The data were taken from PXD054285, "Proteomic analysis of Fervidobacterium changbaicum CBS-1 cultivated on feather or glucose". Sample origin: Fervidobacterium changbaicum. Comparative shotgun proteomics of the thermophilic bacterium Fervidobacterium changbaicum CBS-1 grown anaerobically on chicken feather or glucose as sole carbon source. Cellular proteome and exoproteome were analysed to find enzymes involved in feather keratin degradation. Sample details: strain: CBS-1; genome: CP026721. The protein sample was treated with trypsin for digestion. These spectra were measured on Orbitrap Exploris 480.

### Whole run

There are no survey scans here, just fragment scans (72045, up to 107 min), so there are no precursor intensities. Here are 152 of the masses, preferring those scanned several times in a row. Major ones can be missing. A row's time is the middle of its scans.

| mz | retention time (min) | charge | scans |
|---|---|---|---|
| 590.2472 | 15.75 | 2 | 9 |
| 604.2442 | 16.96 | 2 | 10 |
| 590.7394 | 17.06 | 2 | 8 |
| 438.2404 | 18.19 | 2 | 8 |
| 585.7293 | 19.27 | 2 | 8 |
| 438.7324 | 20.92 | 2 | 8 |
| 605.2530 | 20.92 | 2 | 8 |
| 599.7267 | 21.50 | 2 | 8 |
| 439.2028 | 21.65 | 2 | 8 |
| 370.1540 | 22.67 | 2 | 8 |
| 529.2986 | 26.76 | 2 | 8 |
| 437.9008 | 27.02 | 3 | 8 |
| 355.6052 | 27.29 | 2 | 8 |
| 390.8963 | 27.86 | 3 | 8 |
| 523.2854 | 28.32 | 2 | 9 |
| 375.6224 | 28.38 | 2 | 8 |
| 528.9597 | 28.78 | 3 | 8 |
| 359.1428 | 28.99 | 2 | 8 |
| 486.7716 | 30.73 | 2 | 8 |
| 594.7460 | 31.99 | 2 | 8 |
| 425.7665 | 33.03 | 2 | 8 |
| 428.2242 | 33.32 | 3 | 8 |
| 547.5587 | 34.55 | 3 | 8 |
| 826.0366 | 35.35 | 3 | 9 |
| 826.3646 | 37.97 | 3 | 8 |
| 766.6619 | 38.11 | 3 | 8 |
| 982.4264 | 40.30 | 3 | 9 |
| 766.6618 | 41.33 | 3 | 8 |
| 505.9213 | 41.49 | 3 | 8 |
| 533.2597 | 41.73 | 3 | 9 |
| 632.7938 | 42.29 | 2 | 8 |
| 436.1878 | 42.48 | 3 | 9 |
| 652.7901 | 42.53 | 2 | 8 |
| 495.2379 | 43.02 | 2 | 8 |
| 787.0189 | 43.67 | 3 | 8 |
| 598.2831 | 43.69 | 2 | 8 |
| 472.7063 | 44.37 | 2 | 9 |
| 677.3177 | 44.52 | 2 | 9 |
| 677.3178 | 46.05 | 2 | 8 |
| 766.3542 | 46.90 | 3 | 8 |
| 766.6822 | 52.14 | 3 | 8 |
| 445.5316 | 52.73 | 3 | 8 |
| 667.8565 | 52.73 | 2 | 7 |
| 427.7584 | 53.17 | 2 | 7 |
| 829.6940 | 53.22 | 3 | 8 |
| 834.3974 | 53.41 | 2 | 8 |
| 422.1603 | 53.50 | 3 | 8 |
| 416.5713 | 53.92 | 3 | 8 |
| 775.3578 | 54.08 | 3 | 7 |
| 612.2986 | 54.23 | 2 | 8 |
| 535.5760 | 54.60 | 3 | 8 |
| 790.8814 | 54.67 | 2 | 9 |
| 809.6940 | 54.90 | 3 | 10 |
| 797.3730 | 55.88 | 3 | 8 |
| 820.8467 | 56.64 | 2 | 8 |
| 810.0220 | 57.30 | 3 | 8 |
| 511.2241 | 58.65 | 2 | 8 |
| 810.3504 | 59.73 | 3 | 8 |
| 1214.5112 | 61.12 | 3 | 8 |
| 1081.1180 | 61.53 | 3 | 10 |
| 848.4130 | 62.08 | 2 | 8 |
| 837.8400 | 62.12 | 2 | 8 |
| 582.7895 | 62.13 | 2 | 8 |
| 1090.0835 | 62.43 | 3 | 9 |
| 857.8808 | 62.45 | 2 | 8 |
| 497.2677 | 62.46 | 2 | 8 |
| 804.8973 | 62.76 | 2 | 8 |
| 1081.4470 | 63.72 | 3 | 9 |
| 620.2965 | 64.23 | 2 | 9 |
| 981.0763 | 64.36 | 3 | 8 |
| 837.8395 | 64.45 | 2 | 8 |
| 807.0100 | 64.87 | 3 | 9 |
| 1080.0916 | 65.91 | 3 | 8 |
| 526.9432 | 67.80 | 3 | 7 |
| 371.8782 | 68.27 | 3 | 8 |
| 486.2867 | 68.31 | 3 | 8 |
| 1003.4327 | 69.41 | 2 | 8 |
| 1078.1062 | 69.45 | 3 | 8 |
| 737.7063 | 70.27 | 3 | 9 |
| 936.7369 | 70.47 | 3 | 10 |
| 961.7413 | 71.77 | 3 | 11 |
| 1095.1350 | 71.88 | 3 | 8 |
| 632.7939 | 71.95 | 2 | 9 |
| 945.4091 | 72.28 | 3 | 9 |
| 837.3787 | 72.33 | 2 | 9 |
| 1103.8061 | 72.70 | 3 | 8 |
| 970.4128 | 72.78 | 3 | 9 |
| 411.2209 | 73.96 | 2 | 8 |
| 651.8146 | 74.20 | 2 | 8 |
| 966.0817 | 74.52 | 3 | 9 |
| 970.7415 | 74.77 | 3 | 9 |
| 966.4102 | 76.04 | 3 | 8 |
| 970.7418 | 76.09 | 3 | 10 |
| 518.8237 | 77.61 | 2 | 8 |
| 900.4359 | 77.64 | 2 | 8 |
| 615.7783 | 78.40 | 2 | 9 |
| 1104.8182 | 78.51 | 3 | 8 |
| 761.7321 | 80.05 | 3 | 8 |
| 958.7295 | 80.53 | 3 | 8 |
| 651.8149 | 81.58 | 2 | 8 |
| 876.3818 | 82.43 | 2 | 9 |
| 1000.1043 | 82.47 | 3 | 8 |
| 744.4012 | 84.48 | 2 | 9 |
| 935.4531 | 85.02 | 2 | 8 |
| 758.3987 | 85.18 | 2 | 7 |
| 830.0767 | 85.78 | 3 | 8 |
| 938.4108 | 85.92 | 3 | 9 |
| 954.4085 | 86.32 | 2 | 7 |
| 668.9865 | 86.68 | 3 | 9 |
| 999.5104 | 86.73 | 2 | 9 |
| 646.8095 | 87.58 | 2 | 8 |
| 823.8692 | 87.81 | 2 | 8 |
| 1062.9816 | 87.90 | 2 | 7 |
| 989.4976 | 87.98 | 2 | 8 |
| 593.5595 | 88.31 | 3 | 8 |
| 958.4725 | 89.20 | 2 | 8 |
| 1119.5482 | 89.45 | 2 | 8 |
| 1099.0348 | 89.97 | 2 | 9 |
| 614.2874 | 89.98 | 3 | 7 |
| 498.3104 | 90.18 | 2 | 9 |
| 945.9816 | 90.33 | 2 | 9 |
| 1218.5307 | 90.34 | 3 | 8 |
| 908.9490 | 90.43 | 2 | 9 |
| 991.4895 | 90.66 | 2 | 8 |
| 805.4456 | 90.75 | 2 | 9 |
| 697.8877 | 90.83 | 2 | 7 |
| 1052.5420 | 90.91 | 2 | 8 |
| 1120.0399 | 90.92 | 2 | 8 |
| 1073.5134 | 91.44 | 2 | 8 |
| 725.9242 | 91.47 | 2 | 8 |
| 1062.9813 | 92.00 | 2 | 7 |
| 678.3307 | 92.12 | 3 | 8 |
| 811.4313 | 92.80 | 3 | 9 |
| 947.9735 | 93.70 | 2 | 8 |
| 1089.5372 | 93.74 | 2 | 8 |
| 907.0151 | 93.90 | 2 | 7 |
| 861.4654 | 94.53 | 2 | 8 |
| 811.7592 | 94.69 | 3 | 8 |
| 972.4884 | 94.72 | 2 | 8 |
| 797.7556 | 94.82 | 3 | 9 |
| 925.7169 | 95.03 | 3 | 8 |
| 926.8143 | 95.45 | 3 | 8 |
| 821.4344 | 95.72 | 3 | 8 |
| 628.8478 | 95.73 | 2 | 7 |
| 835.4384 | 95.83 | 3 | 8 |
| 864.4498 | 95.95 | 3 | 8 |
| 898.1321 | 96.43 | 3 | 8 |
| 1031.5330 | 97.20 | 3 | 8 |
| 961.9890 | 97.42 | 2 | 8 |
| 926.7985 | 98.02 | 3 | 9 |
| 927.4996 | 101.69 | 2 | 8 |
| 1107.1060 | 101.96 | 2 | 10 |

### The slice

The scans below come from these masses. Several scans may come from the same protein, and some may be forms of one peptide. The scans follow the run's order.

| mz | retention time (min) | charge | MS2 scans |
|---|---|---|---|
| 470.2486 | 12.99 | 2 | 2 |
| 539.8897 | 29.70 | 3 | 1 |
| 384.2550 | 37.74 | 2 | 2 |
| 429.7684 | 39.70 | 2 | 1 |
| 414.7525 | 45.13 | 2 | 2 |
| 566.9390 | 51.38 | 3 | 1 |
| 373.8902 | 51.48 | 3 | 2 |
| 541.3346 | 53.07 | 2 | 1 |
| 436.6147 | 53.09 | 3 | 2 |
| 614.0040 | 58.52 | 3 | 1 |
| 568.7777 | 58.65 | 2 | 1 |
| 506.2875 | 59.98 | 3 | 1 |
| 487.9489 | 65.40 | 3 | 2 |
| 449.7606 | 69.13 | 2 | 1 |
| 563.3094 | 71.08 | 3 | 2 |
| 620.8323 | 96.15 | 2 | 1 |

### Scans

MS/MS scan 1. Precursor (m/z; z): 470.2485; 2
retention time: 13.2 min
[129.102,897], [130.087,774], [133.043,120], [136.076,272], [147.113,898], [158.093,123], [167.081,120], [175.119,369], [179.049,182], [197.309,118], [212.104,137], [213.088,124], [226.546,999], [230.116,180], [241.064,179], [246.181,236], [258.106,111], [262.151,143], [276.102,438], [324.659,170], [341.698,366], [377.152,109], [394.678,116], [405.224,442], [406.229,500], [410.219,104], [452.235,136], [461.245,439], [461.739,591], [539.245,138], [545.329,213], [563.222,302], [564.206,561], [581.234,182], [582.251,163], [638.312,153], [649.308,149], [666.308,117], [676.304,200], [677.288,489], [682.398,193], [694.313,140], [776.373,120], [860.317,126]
Fragment matches:
147.113 → y1 +K
246.181 → y2 +V
545.329 → y5 +GEI
682.398 → y6 +H
341.698 → y6^2+
258.106 → b2 +QE
581.234 → b5 +HGE
694.313 → b6 +I
129.102 → y1-H2O
130.087 → y1-NH3
377.152 → b3-H2O
563.222 → b5-H2O
564.206 → b5-NH3
676.304 → b6-H2O
677.288 → b6-NH3
230.116 → a2
461.245 → prec-H2O^2+
461.739 → prec-NH3^2+
Interpretation: QEHGEIVK, moderate

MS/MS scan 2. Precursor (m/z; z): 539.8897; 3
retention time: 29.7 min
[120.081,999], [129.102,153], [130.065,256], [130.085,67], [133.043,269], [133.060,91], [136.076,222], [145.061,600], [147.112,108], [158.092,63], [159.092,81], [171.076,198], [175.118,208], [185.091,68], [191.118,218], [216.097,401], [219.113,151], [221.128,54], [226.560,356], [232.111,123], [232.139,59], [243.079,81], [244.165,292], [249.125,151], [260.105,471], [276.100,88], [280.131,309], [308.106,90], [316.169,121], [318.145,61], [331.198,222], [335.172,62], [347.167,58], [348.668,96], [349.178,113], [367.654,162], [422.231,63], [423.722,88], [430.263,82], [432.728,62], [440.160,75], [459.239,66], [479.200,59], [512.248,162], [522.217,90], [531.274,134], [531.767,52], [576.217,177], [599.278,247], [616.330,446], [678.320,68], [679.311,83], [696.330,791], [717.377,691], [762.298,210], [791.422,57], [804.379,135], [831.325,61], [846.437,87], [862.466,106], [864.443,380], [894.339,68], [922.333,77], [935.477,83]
Fragment matches: nothing assigned
Interpretation: none found

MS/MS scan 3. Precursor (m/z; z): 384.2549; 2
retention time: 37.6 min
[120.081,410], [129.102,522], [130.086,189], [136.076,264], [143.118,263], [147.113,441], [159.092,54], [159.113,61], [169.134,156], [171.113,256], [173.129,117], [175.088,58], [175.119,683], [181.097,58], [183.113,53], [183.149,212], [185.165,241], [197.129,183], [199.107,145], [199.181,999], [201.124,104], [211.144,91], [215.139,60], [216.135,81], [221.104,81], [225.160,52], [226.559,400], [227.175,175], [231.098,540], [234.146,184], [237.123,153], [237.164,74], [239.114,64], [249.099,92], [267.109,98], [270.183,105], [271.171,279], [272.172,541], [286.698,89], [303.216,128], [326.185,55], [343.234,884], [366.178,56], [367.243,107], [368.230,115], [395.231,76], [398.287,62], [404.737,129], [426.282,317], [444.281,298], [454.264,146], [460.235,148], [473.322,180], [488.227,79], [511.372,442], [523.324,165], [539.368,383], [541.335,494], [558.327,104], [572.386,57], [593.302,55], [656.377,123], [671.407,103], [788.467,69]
Fragment matches:
147.113 → y1 +K
343.234 → y3 +PV
444.281 → y4 +T
541.335 → y5 +P
271.171 → y5^2+
227.175 → b2 +LL
129.102 → y1-H2O
130.086 → y1-NH3
523.324 → y5-H2O
199.181 → a2
395.231 → internal-PTPV
Interpretation: LLPTPVK, low

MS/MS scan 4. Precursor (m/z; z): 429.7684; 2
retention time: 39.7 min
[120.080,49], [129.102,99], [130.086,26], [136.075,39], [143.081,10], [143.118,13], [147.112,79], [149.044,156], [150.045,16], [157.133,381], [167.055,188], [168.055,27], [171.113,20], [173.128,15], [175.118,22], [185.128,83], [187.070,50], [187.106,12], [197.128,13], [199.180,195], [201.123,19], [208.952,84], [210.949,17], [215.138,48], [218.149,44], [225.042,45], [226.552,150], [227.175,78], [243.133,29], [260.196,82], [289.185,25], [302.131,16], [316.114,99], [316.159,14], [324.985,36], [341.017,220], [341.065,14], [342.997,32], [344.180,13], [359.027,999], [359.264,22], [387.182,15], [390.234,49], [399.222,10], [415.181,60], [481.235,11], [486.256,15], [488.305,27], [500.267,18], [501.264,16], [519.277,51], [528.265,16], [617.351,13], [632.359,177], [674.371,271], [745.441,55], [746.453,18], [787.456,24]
Fragment matches:
147.112 → y1 +K
218.149 → y2 +A
289.185 → y3 +A
390.234 → y4 +T
519.277 → y5 +E
632.359 → y6 +I
745.441 → y7 +L
227.175 → b2 +LL
129.102 → y1-H2O
130.086 → y1-NH3
201.123 → y2-NH3
187.106 → y4-NH3^2+
501.264 → y5-H2O
199.180 → a2
Interpretation: LLIETAAK, very high

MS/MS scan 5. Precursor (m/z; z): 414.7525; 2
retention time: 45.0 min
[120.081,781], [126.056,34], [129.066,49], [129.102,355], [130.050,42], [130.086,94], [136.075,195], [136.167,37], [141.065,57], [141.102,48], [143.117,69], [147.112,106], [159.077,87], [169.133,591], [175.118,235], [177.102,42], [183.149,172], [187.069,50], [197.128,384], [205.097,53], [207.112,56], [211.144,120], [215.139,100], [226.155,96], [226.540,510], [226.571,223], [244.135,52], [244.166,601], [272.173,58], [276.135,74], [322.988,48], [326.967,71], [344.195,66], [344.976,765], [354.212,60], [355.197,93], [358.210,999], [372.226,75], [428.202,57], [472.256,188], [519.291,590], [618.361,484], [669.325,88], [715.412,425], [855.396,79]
Fragment matches:
147.112 → y1 +K
244.166 → y2 +P
372.226 → y3 +Q
519.291 → y4 +F
618.361 → y5 +V
715.412 → y6 +P
358.210 → y6^2+
211.144 → b2 +IP
129.102 → y1-H2O
130.086 → y1-NH3
226.155 → y2-H2O
354.212 → y3-H2O
355.197 → y3-NH3
183.149 → a2
169.133 → internal-PV-CO
197.128 → internal-PV
276.135 → internal-FQ
344.195 → internal-PVF
472.256 → internal-PVFQ
120.081 → imm. F
Interpretation: IPVFQPK, moderate; or LPVFQPK, very low

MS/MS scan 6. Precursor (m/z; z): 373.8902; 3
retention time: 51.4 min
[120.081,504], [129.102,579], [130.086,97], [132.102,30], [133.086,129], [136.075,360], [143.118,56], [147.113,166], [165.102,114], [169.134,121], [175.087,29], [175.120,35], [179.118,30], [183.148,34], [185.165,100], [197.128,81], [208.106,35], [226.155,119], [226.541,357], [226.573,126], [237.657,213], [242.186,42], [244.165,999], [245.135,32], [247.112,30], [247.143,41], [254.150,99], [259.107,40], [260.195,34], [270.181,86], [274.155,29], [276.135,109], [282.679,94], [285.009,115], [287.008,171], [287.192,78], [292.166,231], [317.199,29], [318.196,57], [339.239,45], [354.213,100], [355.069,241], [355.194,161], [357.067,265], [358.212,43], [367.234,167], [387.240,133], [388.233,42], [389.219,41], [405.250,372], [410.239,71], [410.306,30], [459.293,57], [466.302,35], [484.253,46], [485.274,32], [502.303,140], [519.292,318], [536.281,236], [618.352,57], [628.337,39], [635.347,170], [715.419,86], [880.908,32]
Fragment matches:
147.113 → y1 +K
244.165 → y2 +P
519.292 → y4 +FQ
715.419 → y6 +PV
358.212 → y6^2+
292.166 → b2 +YK
405.250 → b3 +I
502.303 → b4 +P
129.102 → y1-H2O
130.086 → y1-NH3
226.155 → y2-H2O
354.213 → y3-H2O
355.194 → y3-NH3
274.155 → b2-H2O
387.240 → b3-H2O
485.274 → b4-NH3
169.134 → internal-PV-CO
197.128 → internal-PV
242.186 → internal-KI
247.143 → internal-VF
276.135 → internal-FQ
339.239 → internal-KIP
120.081 → imm. F
136.075 → imm. Y
Interpretation: YKIPVFQPK, very high

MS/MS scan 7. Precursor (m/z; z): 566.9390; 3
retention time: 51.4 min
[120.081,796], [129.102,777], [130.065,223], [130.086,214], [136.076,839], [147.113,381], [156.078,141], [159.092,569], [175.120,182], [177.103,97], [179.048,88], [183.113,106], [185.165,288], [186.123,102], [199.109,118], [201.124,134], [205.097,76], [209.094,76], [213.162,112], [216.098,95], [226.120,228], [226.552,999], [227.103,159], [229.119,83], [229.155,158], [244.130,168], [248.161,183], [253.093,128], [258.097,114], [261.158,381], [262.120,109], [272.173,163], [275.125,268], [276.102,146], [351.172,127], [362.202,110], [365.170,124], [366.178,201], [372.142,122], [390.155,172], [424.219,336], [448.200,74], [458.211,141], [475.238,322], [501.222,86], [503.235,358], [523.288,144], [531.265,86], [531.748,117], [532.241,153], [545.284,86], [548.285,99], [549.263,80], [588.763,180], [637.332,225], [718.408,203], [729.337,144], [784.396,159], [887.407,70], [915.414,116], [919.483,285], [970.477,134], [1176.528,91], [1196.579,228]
Fragment matches: nothing assigned
Interpretation: unknown

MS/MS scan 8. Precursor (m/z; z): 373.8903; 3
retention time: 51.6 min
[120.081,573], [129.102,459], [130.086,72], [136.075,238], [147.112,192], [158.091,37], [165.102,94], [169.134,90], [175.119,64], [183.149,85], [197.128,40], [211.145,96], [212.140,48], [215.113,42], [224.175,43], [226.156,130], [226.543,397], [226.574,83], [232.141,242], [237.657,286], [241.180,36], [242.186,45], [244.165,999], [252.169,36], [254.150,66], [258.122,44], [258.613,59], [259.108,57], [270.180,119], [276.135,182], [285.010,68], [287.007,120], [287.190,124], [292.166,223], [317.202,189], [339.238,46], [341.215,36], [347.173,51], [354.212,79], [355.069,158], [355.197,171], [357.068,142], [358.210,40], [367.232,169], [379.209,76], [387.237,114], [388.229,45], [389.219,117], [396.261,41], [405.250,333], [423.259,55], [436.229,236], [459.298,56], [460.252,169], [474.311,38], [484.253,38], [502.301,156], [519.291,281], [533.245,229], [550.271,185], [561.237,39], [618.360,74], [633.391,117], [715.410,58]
Same precursor as scan 6 and at about the same time. Recurring here: that scan's b2, b3, b4, y1, y2, y4, y6 and y6^2+.
Fragment matches:
147.112 → y1 +K
244.165 → y2 +P
519.291 → y4 +FQ
618.360 → y5 +V
715.410 → y6 +P
358.210 → y6^2+
292.166 → b2 +YK
405.250 → b3 +I
502.301 → b4 +P
129.102 → y1-H2O
130.086 → y1-NH3
226.156 → y2-H2O
354.212 → y3-H2O
355.197 → y3-NH3
387.237 → b3-H2O
339.238 → internal-KIP
120.081 → imm. F
136.075 → imm. Y
Interpretation: YKIPVFQPK, very high
Likely interfering peptide: M[+15.9949]KIAINGFGR, 3+, precursor 374.87. Ions: y1 175.119, y2 232.141, b2 276.135, y3 379.209, b3 389.219, y4 436.229, y5 550.271

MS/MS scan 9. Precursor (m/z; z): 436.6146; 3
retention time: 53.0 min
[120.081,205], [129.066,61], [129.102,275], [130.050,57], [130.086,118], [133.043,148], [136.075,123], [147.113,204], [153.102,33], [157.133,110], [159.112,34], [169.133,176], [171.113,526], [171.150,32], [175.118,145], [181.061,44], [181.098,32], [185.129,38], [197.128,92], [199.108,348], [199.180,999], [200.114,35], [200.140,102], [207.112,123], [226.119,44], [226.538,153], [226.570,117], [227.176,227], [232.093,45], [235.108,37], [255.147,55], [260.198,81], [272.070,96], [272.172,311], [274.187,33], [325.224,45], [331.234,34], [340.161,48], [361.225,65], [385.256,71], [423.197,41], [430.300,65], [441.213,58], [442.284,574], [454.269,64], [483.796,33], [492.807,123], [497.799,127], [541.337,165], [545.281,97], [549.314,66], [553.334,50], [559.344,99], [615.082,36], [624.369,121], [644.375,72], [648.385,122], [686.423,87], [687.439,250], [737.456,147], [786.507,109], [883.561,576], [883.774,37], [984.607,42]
Fragment matches:
147.113 → y1 +K
260.198 → y2 +L
331.234 → y3 +A
430.300 → y4 +V
559.344 → y5 +E
687.439 → y6 +K
786.507 → y7 +V
883.561 → y8 +P
442.284 → y8^2+
984.607 → y9 +T
492.807 → y9^2+
541.337 → y10^2+ +P
361.225 → y10^3+
227.176 → b2 +LL
129.102 → y1-H2O
130.086 → y1-NH3
483.796 → y9-H2O^2+
199.180 → a2
157.133 → internal-AL-CO
169.133 → internal-PV-CO
171.113 → internal-VA
181.098 → internal-PT-H2O
185.129 → internal-AL
197.128 → internal-PV
199.108 → internal-PT
325.224 → internal-PVK
454.269 → internal-PVKE
553.334 → internal-PVKEV
624.369 → internal-PVKEVA
Interpretation: LLPTPVKEVALK, very high

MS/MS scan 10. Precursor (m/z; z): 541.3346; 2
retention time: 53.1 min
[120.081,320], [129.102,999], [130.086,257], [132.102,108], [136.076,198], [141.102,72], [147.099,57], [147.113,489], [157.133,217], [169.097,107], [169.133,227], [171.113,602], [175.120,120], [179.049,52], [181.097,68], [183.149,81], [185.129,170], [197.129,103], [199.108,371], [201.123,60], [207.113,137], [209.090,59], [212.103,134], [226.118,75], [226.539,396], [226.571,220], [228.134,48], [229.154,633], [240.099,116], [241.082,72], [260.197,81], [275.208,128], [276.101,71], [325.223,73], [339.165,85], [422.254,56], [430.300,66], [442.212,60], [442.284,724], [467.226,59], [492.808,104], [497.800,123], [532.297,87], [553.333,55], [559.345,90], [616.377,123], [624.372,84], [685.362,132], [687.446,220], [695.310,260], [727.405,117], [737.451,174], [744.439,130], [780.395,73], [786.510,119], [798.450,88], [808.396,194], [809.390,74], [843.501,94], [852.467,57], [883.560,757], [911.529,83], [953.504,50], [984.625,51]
Against scan 9, this peptide measures about 226.17 Da lighter. The peaks in common include that scan's y2, y4, y5, y6, y7, y8, y8^2+ and y9^2+.
Fragment matches:
147.113 → y1 +K
260.197 → y2 +L
430.300 → y4 +VA
559.345 → y5 +E
687.446 → y6 +K
786.510 → y7 +V
883.560 → y8 +P
442.284 → y8^2+
492.808 → y9^2+ +T
199.108 → b2 +PT
129.102 → y1-H2O
130.086 → y1-NH3
181.097 → b2-H2O
171.113 → a2
325.223 → internal-PVK
553.333 → internal-PVKEV
624.372 → internal-PVKEVA
Interpretation: PTPVKEVALK, very high

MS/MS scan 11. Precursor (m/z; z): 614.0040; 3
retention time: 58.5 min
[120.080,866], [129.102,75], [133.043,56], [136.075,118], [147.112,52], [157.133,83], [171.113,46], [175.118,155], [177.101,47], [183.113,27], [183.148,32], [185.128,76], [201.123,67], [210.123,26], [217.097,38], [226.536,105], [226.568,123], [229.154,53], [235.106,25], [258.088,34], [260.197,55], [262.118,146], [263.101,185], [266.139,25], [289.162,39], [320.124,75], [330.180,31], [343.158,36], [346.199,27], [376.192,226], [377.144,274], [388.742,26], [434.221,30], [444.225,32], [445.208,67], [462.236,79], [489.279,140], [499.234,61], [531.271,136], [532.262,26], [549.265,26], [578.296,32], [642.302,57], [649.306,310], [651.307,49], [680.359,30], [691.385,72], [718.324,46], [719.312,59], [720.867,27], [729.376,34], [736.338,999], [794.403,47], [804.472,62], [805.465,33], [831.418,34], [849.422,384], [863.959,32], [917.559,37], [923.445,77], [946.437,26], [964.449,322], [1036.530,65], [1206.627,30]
Fragment matches:
147.112 → y1 +K
260.197 → y2 +L
680.359 → y5 +YQE
794.403 → y6 +N
923.445 → y7 +E
1036.530 → y8 +I
1206.627 → y10 +GI
729.376 → y12^2+ +HN
863.959 → y15^2+ +AVV
185.128 → b2 +IA
691.385 → b7
346.199 → b7^2+
804.472 → b8 +I
917.559 → b9 +I
129.102 → y1-H2O
720.867 → y12-NH3^2+
157.133 → a2
136.075 → imm. Y
Interpretation: IAVVHNGIIENYQELK, high

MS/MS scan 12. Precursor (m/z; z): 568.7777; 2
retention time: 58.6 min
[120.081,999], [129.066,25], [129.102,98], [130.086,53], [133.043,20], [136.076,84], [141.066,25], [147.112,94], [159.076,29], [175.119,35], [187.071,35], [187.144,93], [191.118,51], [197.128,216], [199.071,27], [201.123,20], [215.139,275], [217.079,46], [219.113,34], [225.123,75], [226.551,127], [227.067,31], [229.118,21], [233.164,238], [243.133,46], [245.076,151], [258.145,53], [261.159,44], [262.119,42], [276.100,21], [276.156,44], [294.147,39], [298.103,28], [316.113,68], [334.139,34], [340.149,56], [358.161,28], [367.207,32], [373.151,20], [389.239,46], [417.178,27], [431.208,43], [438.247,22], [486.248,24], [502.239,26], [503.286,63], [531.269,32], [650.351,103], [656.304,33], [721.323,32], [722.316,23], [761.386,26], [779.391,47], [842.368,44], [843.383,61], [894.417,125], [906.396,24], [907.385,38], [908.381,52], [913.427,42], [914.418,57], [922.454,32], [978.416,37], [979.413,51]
Fragment matches:
147.112 → y1 +K
276.156 → y2 +E
389.239 → y3 +L
503.286 → y4 +N
650.351 → y5 +F
779.391 → y6 +E
894.417 → y7 +D
243.133 → b2 +EL
358.161 → b3 +D
129.102 → y1-H2O
130.086 → y1-NH3
258.145 → y2-H2O
486.248 → y4-NH3
761.386 → y6-H2O
225.123 → b2-H2O
340.149 → b3-H2O
843.383 → b7-H2O
215.139 → a2
201.123 → internal-LD-CO
217.079 → internal-DE-CO
227.067 → internal-DE-H2O
229.118 → internal-LD
245.076 → internal-DE
262.119 → internal-FN
120.081 → imm. F
Interpretation: ELDEFNLEK, low; or ELDEFNIEK, low

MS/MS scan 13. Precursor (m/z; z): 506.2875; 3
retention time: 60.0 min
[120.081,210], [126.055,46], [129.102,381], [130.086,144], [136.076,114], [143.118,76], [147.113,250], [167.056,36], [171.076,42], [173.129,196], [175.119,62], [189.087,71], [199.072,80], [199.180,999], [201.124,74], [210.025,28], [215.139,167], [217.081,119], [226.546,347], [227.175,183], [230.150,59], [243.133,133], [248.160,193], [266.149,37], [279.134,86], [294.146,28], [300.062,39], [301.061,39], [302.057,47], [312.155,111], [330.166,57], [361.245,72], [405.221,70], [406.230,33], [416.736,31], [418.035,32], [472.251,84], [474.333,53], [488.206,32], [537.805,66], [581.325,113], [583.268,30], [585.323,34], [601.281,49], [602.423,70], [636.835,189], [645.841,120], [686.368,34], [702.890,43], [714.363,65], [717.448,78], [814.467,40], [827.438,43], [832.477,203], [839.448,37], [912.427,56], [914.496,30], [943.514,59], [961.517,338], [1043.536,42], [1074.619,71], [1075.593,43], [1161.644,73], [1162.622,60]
Fragment matches:
147.113 → y1 +K
248.160 → y2 +T
361.245 → y3 +L
474.333 → y4 +L
602.423 → y5 +K
717.448 → y6 +D
832.477 → y7 +D
416.736 → y7^2+
961.517 → y8 +E
1074.619 → y9 +L
537.805 → y9^2+
1161.644 → y10 +S
581.325 → y10^2+
645.841 → y11^2+ +E
227.175 → b2 +LI
1043.536 → b9
129.102 → y1-H2O
130.086 → y1-NH3
230.150 → y2-H2O
814.467 → y7-H2O
943.514 → y8-H2O
472.251 → y8-H2O^2+
636.835 → y11-H2O^2+
199.180 → a2
173.129 → internal-SL-CO
189.087 → internal-ES-CO
199.072 → internal-ES-H2O
201.124 → internal-SL
215.139 → internal-LT
217.081 → internal-ES
243.133 → internal-IE
312.155 → internal-IES-H2O
330.166 → internal-IES
Interpretation: LIESLEDDKLLTK, very high

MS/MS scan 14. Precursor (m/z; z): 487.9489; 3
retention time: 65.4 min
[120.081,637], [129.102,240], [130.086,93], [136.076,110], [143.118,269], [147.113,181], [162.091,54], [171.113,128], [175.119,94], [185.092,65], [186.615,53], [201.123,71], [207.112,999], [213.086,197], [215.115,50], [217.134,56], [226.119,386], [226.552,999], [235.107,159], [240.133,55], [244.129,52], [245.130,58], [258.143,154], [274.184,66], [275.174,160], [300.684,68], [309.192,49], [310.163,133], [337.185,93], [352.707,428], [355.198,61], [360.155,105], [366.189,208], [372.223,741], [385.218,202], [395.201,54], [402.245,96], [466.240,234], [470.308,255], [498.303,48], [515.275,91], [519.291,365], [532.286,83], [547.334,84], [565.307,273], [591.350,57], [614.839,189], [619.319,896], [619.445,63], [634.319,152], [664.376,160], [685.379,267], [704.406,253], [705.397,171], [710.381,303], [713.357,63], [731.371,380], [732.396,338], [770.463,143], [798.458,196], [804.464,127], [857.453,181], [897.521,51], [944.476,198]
Fragment matches:
175.119 → y1 +R
395.201 → y3 +YG
466.240 → y4 +A
565.307 → y5 +V
664.376 → y6 +V
515.275 → b4
258.143 → b4^2+
685.379 → b6 +IG
798.458 → b7 +I
897.521 → b8 +V
215.115 → y2-NH3
770.463 → a7
120.081 → imm. F
136.076 → imm. Y
Interpretation: FRPNIGIVVAYGR, very high
Likely interfering peptide: SFIRDIPDFPQK, 3+, precursor 488.26. Ions: y1 147.113, b2 235.107, y3 372.223, y4 519.291, b5 619.319, y5 634.319, y6 731.371, b8 944.476

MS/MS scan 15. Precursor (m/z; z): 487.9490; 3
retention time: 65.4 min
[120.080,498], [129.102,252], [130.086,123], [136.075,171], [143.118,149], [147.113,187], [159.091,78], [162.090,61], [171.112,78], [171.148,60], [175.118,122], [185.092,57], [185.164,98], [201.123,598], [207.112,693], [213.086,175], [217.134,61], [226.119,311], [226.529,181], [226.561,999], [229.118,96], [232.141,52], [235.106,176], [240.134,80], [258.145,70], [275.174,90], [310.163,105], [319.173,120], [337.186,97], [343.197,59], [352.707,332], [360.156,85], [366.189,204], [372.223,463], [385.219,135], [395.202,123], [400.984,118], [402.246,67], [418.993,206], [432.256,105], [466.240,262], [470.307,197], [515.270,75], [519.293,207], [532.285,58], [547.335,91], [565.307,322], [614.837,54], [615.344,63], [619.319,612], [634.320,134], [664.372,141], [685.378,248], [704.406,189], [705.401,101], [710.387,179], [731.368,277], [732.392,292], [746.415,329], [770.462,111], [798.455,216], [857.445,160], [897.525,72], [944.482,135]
The same precursor as scan 14 and at about the same time. Shared peaks include scan 14's b6, b7, b8, y1, y3, y4, y5 and y6.
Fragment matches:
175.118 → y1 +R
232.141 → y2 +G
395.202 → y3 +Y
466.240 → y4 +A
565.307 → y5 +V
664.372 → y6 +V
515.270 → b4
258.145 → b4^2+
685.378 → b6 +IG
343.197 → b6^2+
798.455 → b7 +I
897.525 → b8 +V
770.462 → a7
120.080 → imm. F
136.075 → imm. Y
Interpretation: FRPNIGIVVAYGR, very high
Likely interfering peptide: SFIRDIPDFPQK, 3+, precursor 488.26. Ions: y1 147.113, b2 235.106, y3 372.223, y4 519.293, b5 619.319, y5 634.320, y6 731.368, b8 944.482

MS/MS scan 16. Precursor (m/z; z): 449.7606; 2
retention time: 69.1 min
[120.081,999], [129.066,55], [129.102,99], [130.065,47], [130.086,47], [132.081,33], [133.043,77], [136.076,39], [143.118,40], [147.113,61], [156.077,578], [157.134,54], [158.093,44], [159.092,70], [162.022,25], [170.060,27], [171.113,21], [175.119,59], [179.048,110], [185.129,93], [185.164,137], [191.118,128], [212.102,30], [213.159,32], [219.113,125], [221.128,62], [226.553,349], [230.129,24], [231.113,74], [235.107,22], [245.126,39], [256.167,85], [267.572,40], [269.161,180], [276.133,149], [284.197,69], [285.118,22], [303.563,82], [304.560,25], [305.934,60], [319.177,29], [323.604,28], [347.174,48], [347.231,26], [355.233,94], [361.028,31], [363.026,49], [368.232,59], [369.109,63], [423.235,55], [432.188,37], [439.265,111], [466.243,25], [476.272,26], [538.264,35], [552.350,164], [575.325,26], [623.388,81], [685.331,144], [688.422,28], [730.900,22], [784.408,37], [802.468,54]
Fragment matches:
156.077 → y1 +H
269.161 → y2 +I
368.232 → y3 +V
439.265 → y4 +A
552.350 → y5 +I
623.388 → y6 +A
129.066 → b2 +GA
276.133 → b3 +F
347.174 → b4 +A
319.177 → a4
143.118 → internal-AV-CO
157.134 → internal-AI-CO
171.113 → internal-AV
185.129 → internal-AI
185.164 → internal-VI-CO
191.118 → internal-AF-CO
213.159 → internal-VI
219.113 → internal-AF
256.167 → internal-AIA
284.197 → internal-IAV
355.233 → internal-AIAV
120.081 → imm. F
Interpretation: GAFAIAVIH, very high

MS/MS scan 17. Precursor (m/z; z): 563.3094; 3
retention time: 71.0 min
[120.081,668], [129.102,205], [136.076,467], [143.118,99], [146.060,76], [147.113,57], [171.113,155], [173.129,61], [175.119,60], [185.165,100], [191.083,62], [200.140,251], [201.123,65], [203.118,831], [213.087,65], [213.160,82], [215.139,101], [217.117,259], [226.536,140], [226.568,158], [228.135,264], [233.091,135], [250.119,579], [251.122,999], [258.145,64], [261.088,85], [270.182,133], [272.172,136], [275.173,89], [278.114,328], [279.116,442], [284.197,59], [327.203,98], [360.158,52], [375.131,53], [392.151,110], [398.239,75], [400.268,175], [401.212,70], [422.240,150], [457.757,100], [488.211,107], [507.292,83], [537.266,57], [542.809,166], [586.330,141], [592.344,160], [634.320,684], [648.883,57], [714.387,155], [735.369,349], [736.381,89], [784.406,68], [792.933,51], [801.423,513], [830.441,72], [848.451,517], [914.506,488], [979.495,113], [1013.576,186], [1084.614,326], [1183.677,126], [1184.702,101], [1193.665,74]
Fragment matches:
175.119 → y1 +R
272.172 → y2 +P
400.268 → y3 +K
586.330 → y5 +AD
714.387 → y6 +Q
801.423 → y7 +S
401.212 → y7^2+
914.506 → y8 +I
457.757 → y8^2+
1013.576 → y9 +V
507.292 → y9^2+
1084.614 → y10 +A
542.809 → y10^2+
1183.677 → y11 +V
592.344 → y11^2+
648.883 → y12^2+ +I
278.114 → b2 +NY
261.088 → b2-NH3
375.131 → b3-NH3
488.211 → b4-NH3
250.119 → a2
270.182 → internal-VAV
284.197 → internal-IVA
327.203 → internal-NIV
398.239 → internal-NIVA
136.076 → imm. Y
Interpretation: NYNIVAVISQADKPR, very high

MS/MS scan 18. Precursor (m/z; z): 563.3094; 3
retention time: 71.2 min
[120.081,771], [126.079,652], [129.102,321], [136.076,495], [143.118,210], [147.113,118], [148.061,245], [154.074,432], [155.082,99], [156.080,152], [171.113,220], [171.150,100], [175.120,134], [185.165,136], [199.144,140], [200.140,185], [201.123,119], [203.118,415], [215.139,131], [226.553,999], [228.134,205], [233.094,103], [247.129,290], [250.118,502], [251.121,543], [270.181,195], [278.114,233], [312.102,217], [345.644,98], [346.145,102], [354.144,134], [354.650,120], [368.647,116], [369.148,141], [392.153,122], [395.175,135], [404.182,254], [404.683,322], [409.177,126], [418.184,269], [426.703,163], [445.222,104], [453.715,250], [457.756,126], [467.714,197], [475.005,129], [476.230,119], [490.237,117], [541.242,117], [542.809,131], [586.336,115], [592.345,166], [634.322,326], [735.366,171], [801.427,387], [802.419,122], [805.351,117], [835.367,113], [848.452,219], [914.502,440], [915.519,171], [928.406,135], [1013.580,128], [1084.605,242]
The same precursor as scan 17 and at about the same time. Recurring here: that scan's y5, y7, y8, y8^2+, y9, y10, y10^2+ and y11^2+.
Fragment matches:
175.120 → y1 +R
586.336 → y5
801.427 → y7 +SQ
914.502 → y8 +I
457.756 → y8^2+
1013.580 → y9 +V
1084.605 → y10 +A
542.809 → y10^2+
592.345 → y11^2+ +V
278.114 → b2 +NY
392.153 → b3 +N
250.118 → a2
270.181 → internal-VAV
136.076 → imm. Y
Interpretation: NYNIVAVISQADKPR, very high

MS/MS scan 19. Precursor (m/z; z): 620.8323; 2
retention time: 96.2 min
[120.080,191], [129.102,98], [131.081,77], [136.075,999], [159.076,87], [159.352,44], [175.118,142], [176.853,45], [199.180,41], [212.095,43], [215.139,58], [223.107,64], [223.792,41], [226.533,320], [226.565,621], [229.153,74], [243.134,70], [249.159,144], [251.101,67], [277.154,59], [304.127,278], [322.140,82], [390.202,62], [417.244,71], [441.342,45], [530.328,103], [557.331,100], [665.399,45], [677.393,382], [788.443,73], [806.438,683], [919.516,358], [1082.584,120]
Fragment matches:
175.118 → y1 +R
417.244 → y3 +LE
530.328 → y4 +L
677.393 → y5 +F
806.438 → y6 +E
919.516 → y7 +L
1082.584 → y8 +Y
159.076 → b2 +AS
322.140 → b3 +Y
304.127 → b3-H2O
131.081 → a2
215.139 → internal-LE-CO
223.107 → internal-SY-CO
243.134 → internal-LE
249.159 → internal-YL-CO
251.101 → internal-SY
277.154 → internal-YL
390.202 → internal-LEF
120.080 → imm. F
136.075 → imm. Y
Interpretation: ASYLEFLLER, very high

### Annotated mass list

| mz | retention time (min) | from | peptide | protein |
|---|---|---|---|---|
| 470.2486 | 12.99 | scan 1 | QEHGEIVK (uncertain) | glmS, if the peptide is right |
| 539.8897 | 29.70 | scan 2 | unassigned | - |
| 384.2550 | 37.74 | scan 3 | LLPTPVK (only a guess) | fmt, if the peptide is right |
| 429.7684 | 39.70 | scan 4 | LLIETAAK | Crp/Fnr family transcriptional regulator (A0ABX5QRZ8) |
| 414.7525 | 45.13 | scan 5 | IPVFQPK (I or L uncertain) | fmt |
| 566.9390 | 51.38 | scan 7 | unassigned | - |
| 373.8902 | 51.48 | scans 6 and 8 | YKIPVFQPK | fmt |
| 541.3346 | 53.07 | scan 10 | PTPVKEVALK | fmt |
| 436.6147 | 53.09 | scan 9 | LLPTPVKEVALK | fmt |
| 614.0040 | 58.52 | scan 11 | IAVVHNGIIENYQELK | glmS |
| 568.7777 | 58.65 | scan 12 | ELDEFNLEK (I or L uncertain) | glmS |
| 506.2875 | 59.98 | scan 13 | LIESLEDDKLLTK | Crp/Fnr family transcriptional regulator (A0ABX5QRZ8) |
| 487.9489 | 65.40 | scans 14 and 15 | FRPNIGIVVAYGR | fmt |
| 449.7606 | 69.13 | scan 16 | GAFAIAVIH | glmS |
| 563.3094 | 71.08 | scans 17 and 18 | NYNIVAVISQADKPR | fmt |
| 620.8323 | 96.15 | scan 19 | ASYLEFLLER | fmt |

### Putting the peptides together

- Scans 4 and 13: 2 peptides of Crp/Fnr family transcriptional regulator (CBS1_05655, A0ABX5QRZ8). These scans cover residues 138-150 and 170-177 of its 243 residues.
- Scans 5, 6, 8, 9, 10, 14, 15, 17, 18 and 19: 7 peptides of Methionyl-tRNA formyltransferase (fmt, A0ABX5QRN6). These scans cover residues 22-46, 52-72 and 85-97 of its 323 residues. Scan 3 may belong here too.
- Scans 11, 12 and 16: 3 peptides of Glutamine--fructose-6-phosphate aminotransferase [isomerizing] (glmS, A0ABX5QQP4). These scans cover residues 94-109, 153-161 and 280-288 of its 603 residues. Scan 1 may belong here too.